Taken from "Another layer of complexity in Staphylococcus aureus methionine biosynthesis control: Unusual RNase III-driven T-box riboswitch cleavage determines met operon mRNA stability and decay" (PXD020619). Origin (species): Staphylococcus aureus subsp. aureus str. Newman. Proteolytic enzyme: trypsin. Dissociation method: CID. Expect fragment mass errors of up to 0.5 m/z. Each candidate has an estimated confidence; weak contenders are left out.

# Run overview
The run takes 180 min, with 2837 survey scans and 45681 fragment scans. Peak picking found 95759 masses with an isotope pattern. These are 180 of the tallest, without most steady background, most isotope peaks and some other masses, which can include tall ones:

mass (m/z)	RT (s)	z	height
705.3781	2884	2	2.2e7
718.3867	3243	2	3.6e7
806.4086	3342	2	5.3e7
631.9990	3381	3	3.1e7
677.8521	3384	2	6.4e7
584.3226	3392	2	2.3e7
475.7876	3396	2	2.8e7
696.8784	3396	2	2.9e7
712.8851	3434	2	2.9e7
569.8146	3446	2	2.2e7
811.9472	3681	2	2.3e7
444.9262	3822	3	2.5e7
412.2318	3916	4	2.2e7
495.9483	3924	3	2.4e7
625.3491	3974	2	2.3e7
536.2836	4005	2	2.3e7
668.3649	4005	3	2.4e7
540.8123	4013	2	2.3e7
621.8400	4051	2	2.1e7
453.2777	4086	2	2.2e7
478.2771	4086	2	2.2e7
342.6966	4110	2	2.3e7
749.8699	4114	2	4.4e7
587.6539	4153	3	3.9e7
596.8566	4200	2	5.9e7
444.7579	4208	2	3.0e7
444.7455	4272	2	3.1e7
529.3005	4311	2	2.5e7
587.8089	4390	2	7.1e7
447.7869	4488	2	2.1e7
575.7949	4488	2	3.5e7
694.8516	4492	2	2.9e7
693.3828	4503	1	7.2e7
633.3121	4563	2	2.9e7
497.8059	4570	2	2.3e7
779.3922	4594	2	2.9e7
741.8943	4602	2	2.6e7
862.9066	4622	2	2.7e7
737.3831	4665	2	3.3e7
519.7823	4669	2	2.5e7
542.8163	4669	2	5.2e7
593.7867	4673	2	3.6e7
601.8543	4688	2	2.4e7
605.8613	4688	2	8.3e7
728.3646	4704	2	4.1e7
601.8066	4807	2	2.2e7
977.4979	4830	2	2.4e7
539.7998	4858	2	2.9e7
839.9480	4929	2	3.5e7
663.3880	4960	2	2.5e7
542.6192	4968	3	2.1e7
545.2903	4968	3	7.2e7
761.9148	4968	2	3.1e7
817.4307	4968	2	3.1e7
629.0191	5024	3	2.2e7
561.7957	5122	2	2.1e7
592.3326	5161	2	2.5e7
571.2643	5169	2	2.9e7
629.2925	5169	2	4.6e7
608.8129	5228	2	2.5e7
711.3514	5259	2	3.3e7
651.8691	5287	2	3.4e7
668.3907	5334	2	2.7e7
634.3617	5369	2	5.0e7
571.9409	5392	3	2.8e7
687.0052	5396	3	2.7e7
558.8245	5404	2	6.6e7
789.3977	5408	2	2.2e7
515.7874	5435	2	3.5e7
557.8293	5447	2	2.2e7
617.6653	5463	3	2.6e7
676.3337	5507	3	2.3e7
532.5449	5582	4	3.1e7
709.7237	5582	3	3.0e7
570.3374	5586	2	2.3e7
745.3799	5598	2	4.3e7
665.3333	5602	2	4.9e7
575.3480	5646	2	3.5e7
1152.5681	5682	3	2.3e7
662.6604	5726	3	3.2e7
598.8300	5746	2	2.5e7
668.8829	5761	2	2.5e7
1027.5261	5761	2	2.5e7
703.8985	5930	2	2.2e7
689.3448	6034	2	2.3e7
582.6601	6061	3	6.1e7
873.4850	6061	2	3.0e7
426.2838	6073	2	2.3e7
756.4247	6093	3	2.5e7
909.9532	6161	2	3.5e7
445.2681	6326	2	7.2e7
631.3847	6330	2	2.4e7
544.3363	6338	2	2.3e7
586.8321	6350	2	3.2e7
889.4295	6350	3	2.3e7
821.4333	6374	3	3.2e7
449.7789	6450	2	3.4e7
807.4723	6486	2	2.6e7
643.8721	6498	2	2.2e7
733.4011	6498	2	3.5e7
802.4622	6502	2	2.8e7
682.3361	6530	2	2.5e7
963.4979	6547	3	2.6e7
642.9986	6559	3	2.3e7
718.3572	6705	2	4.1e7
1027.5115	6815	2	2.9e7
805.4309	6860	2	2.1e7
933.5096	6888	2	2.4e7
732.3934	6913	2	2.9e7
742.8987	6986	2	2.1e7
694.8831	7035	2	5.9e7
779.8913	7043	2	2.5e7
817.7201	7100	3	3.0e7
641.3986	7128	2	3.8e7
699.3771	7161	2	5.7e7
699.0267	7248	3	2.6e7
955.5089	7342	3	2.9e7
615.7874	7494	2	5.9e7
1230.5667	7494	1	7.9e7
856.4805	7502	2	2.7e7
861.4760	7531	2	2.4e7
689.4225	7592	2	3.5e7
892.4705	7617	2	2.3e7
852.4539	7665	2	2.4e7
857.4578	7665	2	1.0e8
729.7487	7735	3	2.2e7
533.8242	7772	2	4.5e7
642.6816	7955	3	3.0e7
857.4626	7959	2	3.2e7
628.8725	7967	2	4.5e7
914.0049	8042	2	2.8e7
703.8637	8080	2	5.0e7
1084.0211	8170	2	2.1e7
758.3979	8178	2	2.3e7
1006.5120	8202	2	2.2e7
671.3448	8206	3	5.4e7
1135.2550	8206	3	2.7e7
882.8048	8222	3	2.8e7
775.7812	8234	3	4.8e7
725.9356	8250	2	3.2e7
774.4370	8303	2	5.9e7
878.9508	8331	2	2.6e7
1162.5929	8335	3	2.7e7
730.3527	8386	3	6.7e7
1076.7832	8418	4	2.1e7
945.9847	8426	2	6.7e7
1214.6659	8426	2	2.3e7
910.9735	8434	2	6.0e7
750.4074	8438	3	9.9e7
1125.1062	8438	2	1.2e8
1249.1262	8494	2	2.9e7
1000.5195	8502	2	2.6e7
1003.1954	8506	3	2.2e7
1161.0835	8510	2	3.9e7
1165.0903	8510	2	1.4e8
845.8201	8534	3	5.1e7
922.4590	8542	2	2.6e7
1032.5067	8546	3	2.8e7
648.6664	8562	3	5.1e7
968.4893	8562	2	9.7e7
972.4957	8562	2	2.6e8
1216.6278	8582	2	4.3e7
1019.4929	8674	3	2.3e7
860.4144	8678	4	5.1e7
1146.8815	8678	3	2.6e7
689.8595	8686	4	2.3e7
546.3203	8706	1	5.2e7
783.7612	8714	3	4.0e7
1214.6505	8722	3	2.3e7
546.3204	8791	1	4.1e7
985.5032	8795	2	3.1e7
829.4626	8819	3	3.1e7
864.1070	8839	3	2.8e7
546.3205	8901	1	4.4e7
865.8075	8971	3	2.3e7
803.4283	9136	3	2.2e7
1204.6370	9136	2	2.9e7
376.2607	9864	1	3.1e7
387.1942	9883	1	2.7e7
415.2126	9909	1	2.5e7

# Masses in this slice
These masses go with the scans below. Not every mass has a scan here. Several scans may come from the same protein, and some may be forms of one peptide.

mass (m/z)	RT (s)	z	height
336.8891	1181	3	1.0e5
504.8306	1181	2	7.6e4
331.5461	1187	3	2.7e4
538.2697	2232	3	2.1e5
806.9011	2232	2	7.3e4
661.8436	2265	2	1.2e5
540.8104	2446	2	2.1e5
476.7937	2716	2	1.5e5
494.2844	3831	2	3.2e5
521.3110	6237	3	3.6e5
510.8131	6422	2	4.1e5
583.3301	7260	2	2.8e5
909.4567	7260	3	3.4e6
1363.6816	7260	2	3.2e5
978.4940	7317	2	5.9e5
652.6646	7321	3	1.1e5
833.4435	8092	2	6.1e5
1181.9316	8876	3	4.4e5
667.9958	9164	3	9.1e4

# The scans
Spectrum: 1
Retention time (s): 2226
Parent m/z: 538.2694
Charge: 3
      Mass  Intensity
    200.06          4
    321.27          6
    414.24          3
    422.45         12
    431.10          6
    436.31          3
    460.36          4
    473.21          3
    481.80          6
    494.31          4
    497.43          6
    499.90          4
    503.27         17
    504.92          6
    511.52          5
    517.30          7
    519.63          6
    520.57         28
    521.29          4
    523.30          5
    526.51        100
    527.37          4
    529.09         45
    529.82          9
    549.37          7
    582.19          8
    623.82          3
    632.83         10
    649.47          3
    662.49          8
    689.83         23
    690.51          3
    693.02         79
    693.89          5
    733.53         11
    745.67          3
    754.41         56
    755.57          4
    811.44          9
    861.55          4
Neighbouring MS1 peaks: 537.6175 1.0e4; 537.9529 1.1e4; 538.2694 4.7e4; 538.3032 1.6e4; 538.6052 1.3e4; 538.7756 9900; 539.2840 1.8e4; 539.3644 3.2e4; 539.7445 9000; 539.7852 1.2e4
Suggested sequence: FVK(+8)R(+10)EELGGETNES (confident)
Assigned peaks:
* 693.02 = y7
* 754.41 = b13^2+
* 689.83 = b12^2+
* 503.27 = b13^3+
* 422.45 = b11^3+
* 733.53 = y13^2+
* 632.83 = b11^2+
* 582.19 = b10^2+
* 549.37 = b4
* 693.89 = y7 isotope

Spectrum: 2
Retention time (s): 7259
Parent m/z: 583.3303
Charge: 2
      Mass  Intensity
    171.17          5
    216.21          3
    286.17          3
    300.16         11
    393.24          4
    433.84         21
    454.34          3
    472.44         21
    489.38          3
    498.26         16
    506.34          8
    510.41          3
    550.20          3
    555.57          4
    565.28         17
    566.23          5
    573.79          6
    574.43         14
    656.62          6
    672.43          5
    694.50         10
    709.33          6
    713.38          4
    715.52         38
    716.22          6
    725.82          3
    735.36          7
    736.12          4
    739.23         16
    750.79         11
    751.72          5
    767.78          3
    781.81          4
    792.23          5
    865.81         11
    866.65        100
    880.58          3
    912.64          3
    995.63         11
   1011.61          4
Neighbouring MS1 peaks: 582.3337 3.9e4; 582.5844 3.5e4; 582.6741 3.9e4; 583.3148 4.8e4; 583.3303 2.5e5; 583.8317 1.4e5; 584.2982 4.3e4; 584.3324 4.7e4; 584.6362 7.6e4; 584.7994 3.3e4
Suggested sequence: GLEPLAIWMK(+8) (confident)
Assigned peaks:
* 866.65 = y7
* 472.44 = y3
* 433.84 = y7^2+
* 498.26 = y8^2+
* 574.43 = p-H2O^2+
* 300.16 = b3
* 995.63 = y8
* 694.50 = b7
* 656.62 = y5
* 171.17 = b2
* 1011.61 = b9
* 286.17 = y2
* 510.41 = b5
* 880.58 = b8
* 454.34 = y3-H2O

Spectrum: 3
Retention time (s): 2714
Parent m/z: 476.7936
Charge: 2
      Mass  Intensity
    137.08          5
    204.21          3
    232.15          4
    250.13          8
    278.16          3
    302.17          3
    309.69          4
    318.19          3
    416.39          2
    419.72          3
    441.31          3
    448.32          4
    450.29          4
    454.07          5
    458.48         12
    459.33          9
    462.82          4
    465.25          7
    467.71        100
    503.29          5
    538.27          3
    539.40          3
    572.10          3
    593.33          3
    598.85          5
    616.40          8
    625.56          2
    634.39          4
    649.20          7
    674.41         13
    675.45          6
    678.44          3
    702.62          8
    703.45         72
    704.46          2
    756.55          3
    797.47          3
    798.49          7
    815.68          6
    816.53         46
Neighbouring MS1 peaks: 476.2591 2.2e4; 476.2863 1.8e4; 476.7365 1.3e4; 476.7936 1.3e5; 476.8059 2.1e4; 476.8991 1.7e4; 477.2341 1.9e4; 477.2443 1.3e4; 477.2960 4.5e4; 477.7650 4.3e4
Suggested sequence: K(+8)ISLSNFK(+8) (confident)
Assigned peaks:
* 467.71 = p-H2O^2+
* 703.45 = y6
* 816.53 = y7
* 250.13 = b2
* 616.40 = y5
* 137.08 = y1-H2O
* 503.29 = y4
* 634.39 = b6-NH3
* 450.29 = b4
* 232.15 = b2-H2O
* 302.17 = y2
* 416.39 = y3
* 704.46 = y6 isotope

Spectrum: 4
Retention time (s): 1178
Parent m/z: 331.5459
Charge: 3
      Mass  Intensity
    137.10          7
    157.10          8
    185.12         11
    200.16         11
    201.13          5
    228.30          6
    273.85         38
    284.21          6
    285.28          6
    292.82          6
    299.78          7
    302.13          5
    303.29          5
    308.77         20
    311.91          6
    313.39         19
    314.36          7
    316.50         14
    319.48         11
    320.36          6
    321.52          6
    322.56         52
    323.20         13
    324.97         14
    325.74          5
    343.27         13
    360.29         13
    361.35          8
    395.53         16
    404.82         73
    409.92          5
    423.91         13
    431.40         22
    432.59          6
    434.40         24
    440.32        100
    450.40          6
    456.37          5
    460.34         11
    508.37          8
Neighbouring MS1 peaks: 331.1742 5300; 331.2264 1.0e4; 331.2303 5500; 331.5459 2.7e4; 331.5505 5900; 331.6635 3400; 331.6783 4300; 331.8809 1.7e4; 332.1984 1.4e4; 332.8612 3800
Suggested sequence: LASHKLPVK (confident)
Assigned peaks:
* 440.32 = y8^2+
* 404.82 = y7^2+
* 423.91 = b8^2+
* 343.27 = y3
* 185.12 = b2
* 157.10 = a2
* 292.82 = y5^2+
* 456.37 = y4

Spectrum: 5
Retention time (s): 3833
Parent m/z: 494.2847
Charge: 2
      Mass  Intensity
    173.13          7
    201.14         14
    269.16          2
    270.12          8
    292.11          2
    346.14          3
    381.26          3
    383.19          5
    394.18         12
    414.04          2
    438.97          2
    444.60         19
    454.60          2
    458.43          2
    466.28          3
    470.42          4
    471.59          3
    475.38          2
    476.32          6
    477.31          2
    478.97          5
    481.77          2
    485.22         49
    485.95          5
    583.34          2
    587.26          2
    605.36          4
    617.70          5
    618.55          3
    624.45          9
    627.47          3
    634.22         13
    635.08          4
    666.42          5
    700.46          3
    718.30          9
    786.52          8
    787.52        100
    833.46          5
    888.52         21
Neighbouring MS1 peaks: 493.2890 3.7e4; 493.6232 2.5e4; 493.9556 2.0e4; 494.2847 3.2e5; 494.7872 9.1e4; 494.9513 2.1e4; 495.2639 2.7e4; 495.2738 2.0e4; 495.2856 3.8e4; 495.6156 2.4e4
Suggested sequence: VTYQLLDK(+8) (confident)
Assigned peaks:
* 787.52 = y6
* 485.22 = p-H2O^2+
* 888.52 = y7
* 444.60 = y7^2+
* 201.14 = b2
* 394.18 = y6^2+
* 624.45 = y5
* 718.30 = b6
* 270.12 = y2
* 173.13 = a2
* 383.19 = y3
* 833.46 = b7
* 605.36 = b5
* 346.14 = b3-H2O
* 700.46 = b6-H2O
* 587.26 = b5-H2O

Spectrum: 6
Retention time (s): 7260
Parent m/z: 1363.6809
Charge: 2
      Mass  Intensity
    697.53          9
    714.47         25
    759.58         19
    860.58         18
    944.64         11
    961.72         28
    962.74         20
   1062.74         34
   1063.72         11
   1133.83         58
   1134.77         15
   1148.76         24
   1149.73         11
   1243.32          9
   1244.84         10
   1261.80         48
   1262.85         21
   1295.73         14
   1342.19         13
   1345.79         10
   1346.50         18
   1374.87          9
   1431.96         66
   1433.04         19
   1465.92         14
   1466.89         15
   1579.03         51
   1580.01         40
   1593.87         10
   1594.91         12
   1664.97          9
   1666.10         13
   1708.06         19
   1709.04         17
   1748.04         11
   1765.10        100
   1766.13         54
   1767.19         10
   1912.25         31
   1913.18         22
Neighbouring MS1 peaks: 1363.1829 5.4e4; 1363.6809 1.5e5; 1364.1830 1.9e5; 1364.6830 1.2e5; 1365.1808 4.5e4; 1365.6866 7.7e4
Suggested sequence: SK(+8)GGNYVTFGEFGLQATTTSWITSR(+10) (confident)
Assigned peaks:
* 1765.10 = y16
* 1431.96 = y13
* 1133.83 = y10
* 1579.03 = y14
* 1261.80 = y11
* 1580.01 = y14 isotope
* 1062.74 = y9
* 1912.25 = y17
* 961.72 = y8
* 714.47 = b7
* 1148.76 = b11
* 1913.18 = y17 isotope
* 1262.85 = y11 isotope
* 1708.06 = y15
* 1433.04 = y13 isotope
* 759.58 = y6
* 860.58 = y7
* 1709.04 = y15 isotope
* 1134.77 = y10 isotope
* 1466.89 = b14 isotope
* 1465.92 = b14
* 1295.73 = b12
* 1594.91 = b15 isotope
* 944.64 = b9-H2O or y8-NH3
* 1149.73 = b11 isotope
* 1063.72 = y9 isotope
* 1748.04 = b17-H2O or y16-NH3
* 1593.87 = b15
* 1244.84 = y11-NH3
* 1664.97 = b16
* 697.53 = b7-NH3
* 1243.32 = y23-H2O^2+
* 1374.87 = y12

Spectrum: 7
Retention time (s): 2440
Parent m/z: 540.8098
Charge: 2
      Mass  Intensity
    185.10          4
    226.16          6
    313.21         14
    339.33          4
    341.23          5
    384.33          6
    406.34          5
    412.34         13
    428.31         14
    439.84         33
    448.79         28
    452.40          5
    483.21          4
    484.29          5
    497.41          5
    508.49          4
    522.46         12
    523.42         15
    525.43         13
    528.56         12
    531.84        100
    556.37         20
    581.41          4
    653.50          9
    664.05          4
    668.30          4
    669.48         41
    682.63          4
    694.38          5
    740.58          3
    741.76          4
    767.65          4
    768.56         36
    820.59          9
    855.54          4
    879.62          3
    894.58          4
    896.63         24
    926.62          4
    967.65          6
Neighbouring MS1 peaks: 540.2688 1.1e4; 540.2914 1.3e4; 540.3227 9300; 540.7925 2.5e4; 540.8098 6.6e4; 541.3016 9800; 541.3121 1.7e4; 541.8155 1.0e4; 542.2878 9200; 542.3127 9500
Suggested sequence: IAQVLQSDAK(+8) (confident)
Assigned peaks:
* 531.84 = p-H2O^2+
* 669.48 = y6
* 768.56 = y7
* 439.84 = y8-H2O^2+
* 448.79 = y8^2+
* 896.63 = y8
* 556.37 = y5
* 428.31 = y4
* 313.21 = b3
* 412.34 = b4
* 525.43 = b5
* 653.50 = b6
* 967.65 = y9
* 384.33 = a4
* 226.16 = y2
* 484.29 = y9^2+
* 341.23 = y3
* 497.41 = a5
* 185.10 = b2
* 855.54 = b8
* 508.49 = b5-NH3
* 926.62 = b9
* 740.58 = b7
* 879.62 = y8-NH3

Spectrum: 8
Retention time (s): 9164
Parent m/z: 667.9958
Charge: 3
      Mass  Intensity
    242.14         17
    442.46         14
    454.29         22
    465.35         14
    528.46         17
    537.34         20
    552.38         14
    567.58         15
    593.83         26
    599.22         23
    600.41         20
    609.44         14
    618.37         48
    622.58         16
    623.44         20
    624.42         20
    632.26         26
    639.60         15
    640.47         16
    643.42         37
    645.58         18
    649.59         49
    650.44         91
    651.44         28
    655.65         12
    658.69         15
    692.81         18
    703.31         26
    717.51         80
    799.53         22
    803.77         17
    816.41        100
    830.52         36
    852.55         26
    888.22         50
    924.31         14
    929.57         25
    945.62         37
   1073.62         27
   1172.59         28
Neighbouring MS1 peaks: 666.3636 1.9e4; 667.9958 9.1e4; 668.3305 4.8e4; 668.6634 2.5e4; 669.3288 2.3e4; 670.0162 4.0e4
Suggested sequence: C(cam)NEVEAIIQDIVNDFSK(+8) (confident)
Assigned peaks:
* 816.41 = b7
* 650.44 = y11^2+
* 717.51 = y6
* 618.37 = y5
* 643.42 = b11^2+
* 945.62 = y8
* 830.52 = y7
* 1172.59 = b10
* 1073.62 = y9
* 632.26 = b5
* 593.83 = y10^2+
* 703.31 = b6
* 929.57 = b8
* 537.34 = y9^2+
* 692.81 = b12^2+
* 528.46 = y9-H2O^2+
* 242.14 = y2
* 465.35 = b8^2+

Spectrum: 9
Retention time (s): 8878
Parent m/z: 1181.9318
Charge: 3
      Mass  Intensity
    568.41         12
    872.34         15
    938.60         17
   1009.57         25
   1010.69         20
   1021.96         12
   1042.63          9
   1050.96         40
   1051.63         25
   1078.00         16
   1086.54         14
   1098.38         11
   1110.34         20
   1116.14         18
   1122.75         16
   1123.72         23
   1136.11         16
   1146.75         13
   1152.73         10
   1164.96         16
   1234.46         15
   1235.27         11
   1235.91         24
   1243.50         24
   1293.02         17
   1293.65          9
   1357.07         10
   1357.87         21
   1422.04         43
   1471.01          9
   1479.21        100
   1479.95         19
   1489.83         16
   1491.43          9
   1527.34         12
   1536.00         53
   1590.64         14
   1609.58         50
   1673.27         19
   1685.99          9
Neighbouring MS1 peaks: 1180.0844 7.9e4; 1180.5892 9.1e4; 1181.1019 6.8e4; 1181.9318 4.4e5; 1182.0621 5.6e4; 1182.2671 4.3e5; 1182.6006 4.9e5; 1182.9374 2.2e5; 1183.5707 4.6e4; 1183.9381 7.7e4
Suggested sequence: AQQFINEEVQSVEDAIK(+8)GAQDIIAEQISDNPK(+8) (fairly confident)
Assigned peaks:
* 1479.21 = y27^2+
* 1422.04 = y26^2+
* 1009.57 = y9
* 1235.91 = y11
* 1243.50 = y23^2+
* 1010.69 = y9 isotope
* 1673.27 = y30^2+
* 1479.95 = b27-H2O^2+
* 1293.02 = y24^2+
* 938.60 = y8
* 1122.75 = y10
* 872.34 = y16^2+
* 1234.46 = y23-H2O^2+
* 1086.54 = y20^2+
* 568.41 = y5
* 1021.96 = y19^2+
* 1042.63 = b9-NH3

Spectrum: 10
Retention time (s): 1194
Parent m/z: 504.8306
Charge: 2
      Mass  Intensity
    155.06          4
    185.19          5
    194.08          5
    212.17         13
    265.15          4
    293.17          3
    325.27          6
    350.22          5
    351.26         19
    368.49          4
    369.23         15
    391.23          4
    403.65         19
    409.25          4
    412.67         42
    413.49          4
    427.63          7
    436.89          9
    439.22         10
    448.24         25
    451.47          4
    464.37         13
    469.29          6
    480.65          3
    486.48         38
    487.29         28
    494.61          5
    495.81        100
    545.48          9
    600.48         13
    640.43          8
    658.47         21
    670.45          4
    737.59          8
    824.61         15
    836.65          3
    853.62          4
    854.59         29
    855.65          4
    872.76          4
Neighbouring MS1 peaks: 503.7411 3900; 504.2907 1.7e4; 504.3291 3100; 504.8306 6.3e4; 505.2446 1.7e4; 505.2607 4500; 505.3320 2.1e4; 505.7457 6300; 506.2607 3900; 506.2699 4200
Compared with scan 4, this peptide measures about 16.03 Da heavier. Recurring here: scan 4's b2. Shifted by that mass, divided by the ion's charge: that scan's y7^2+ to 412.67, y8^2+ to 448.24.
Suggested sequence: LASHK(+8)LPVK(+8) (confident)
Assigned peaks:
* 495.81 = p-H2O^2+
* 412.67 = y7^2+
* 854.59 = b8
* 448.24 = y8^2+
* 658.47 = b6
* 351.26 = y3
* 824.61 = y7
* 369.23 = y6^2+ or b7-H2O^2+
* 464.37 = y4
* 600.48 = y5
* 545.48 = b5
* 640.43 = b6-H2O
* 185.19 = b2
* 855.65 = b8 isotope
* 409.25 = b4
* 155.06 = y1
* 391.23 = b4-H2O
* 836.65 = b8-H2O

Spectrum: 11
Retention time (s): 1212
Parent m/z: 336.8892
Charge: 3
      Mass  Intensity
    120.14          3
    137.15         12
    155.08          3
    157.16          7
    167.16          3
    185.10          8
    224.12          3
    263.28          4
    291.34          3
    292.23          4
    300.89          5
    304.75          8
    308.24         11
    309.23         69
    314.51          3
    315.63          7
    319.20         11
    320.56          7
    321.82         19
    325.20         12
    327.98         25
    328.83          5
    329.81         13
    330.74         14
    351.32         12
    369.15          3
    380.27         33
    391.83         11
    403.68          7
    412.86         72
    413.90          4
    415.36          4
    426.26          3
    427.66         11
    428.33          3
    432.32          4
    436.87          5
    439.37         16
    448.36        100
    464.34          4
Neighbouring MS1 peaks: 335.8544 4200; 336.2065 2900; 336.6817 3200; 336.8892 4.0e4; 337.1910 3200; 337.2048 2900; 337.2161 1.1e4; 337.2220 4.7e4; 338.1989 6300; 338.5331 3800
Same neutral mass as scan 10, at another charge and at about the same time. Recurring here: that scan's b2, y1, y3, y4, y7^2+ and y8^2+.
Suggested sequence: LASHK(+8)LPVK(+8) (confident)
Assigned peaks:
* 448.36 = y8^2+
* 412.86 = y7^2+
* 329.81 = b6^2+
* 351.32 = y3
* 137.15 = y1-H2O
* 427.66 = b8^2+
* 185.10 = b2
* 157.16 = a2
* 300.89 = y5^2+
* 464.34 = y4
* 155.08 = y1

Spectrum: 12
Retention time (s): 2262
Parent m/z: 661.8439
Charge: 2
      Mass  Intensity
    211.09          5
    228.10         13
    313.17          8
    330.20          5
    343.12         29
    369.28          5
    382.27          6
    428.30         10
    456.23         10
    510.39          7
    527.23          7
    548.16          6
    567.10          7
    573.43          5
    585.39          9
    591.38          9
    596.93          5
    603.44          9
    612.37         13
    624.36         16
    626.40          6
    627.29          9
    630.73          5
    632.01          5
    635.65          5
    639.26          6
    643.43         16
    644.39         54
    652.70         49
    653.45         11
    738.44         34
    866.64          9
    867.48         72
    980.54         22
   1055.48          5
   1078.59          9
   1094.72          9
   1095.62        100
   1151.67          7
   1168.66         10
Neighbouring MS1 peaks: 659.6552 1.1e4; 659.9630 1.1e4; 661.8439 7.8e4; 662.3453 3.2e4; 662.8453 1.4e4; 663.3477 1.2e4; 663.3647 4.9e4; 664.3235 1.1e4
Suggested sequence: VQDIENNQNLK(+8) (confident)
Assigned peaks:
* 1095.62 = y9
* 867.48 = y7
* 652.70 = p-H2O^2+
* 738.44 = y6
* 343.12 = b3
* 980.54 = y8
* 624.36 = y5
* 228.10 = b2
* 612.37 = y10^2+
* 1168.66 = b10
* 428.30 = a4
* 456.23 = b4
* 603.44 = y10-H2O^2+
* 585.39 = b5
* 1078.59 = y9-NH3
* 313.17 = y5^2+
* 510.39 = y4
* 1151.67 = b10-NH3
* 382.27 = y3
* 1055.48 = b9
* 211.09 = b2-NH3

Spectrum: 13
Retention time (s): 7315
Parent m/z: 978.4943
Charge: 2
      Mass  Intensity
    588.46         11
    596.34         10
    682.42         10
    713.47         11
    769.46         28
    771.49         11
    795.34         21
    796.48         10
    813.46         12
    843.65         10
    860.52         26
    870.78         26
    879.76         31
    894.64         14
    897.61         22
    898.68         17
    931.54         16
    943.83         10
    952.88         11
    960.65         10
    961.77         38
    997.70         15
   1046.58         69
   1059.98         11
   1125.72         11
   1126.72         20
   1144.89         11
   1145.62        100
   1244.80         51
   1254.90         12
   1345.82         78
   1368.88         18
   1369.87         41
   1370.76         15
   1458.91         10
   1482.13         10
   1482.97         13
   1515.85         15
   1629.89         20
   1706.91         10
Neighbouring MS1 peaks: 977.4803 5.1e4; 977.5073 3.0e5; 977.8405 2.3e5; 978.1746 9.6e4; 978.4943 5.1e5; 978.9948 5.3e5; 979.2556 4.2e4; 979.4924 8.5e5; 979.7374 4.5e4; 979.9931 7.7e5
Suggested sequence: AQQFINEEVQSVEDAIK(+8) (confident)
Assigned peaks:
* 769.46 = y7
* 897.61 = y8
* 1368.88 = y12
* 813.46 = b7-H2O
* 1254.90 = y11
* 1125.72 = y10
* 588.46 = b5
* 682.42 = y6
* 1482.13 = y13
* 960.65 = b8

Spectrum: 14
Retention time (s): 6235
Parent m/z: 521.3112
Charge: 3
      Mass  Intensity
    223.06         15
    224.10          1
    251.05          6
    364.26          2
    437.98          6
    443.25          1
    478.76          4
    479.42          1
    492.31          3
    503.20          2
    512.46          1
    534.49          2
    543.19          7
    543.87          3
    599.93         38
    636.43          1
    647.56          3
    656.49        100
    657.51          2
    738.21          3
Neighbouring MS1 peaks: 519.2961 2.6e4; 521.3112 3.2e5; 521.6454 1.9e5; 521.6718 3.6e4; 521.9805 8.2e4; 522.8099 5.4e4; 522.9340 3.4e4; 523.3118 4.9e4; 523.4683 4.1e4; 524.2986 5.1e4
Suggested sequence: SYILEAIK(+8)DSLK(+8)R(+10) (confident)
Assigned peaks:
* 656.49 = y11^2+
* 599.93 = y10^2+
* 223.06 = a2
* 251.05 = b2
* 478.76 = y8^2+
* 738.21 = y12^2+
* 647.56 = y11-H2O^2+
* 364.26 = b3
* 534.49 = y9-H2O^2+
* 636.43 = y5

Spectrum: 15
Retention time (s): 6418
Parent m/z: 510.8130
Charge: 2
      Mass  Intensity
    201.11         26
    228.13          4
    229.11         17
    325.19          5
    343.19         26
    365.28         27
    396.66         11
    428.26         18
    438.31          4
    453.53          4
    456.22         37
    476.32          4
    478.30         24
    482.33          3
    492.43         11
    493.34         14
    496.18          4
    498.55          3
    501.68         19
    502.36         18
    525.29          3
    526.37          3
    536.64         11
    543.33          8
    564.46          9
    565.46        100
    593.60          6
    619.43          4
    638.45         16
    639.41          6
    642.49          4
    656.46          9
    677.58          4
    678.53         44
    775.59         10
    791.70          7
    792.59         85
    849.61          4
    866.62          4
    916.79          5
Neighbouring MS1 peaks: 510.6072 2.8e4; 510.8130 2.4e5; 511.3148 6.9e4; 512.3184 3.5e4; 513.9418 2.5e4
Suggested sequence: DLNISLPLK(+8) (confident)
Assigned peaks:
* 565.46 = y5
* 792.59 = y7
* 678.53 = y6
* 456.22 = b4
* 365.28 = y3
* 201.11 = a2
* 343.19 = b3
* 478.30 = y4
* 501.68 = p-H2O^2+
* 428.26 = a4
* 229.11 = b2
* 638.45 = b6-H2O
* 396.66 = y7^2+
* 775.59 = y7-NH3
* 656.46 = b6
* 543.33 = b5
* 325.19 = b3-H2O
* 438.31 = b4-H2O
* 866.62 = b8
* 453.53 = y8^2+
* 849.61 = b8-NH3
* 526.37 = b5-NH3
* 525.29 = b5-H2O

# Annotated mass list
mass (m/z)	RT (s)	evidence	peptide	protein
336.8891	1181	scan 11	LASHK(+8)LPVK(+8)	rplP
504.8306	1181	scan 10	LASHK(+8)LPVK(+8)	rplP
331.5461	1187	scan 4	LASHKLPVK	rplP
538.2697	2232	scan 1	FVK(+8)R(+10)EELGGETNES	rplP
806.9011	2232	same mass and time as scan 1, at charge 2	FVK(+8)R(+10)EELGGETNES	rplP
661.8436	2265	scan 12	VQDIENNQNLK(+8)	ABC transporter, substrate-binding protein (A0A0H3KDN6)
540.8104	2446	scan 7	IAQVLQSDAK(+8)	ABC transporter, substrate-binding protein (A0A0H3KDN6)
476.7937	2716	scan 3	K(+8)ISLSNFK(+8)	ABC transporter, substrate-binding protein (A0A0H3KDN6)
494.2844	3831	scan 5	VTYQLLDK(+8)	S1 RNA binding domain protein (A0A0H3KHW5)
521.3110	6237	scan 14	SYILEAIK(+8)DSLK(+8)R(+10)	S1 RNA binding domain protein (A0A0H3KHW5)
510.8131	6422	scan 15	DLNISLPLK(+8)	ABC transporter, substrate-binding protein (A0A0H3KDN6)
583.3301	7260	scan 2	GLEPLAIWMK(+8)	S1 RNA binding domain protein (A0A0H3KHW5)
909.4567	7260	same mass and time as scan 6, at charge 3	SK(+8)GGNYVTFGEFGLQATTTSWITSR(+10)	rplP
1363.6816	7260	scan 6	SK(+8)GGNYVTFGEFGLQATTTSWITSR(+10)	rplP
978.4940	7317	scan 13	AQQFINEEVQSVEDAIK(+8)	S1 RNA binding domain protein (A0A0H3KHW5)
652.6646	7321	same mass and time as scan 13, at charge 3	AQQFINEEVQSVEDAIK(+8)	S1 RNA binding domain protein (A0A0H3KHW5)
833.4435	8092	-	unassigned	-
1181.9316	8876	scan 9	AQQFINEEVQSVEDAIK(+8)GAQDIIAEQISDNPK(+8)	S1 RNA binding domain protein (A0A0H3KHW5)
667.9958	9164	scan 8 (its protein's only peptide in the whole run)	C(cam)NEVEAIIQDIVNDFSK(+8)	Capsular polysaccharide biosynthesis protein Cap5D (A0A380DJ39) (rests on one peptide)

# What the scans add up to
- Scans 1, 4, 6, 10 and 11: 3 peptides of Large ribosomal subunit protein uL16 (rplP, A6QJ85). These scans cover residues 21-45, 120-128 and 131-144 of its 144 residues.
- Scans 2, 5, 9, 13 and 14: 5 peptides of S1 RNA binding domain protein (NWMN_1969, A0A0H3KHW5). These scans cover residues 121-130, 142-173, 261-273 and 564-571 of its 716 residues.
- Scans 3, 7, 12 and 15: 4 peptides of ABC transporter, substrate-binding protein (NWMN_0173, A0A0H3KDN6). These scans cover residues 28-36, 184-191, 234-244 and 349-358 of its 491 residues.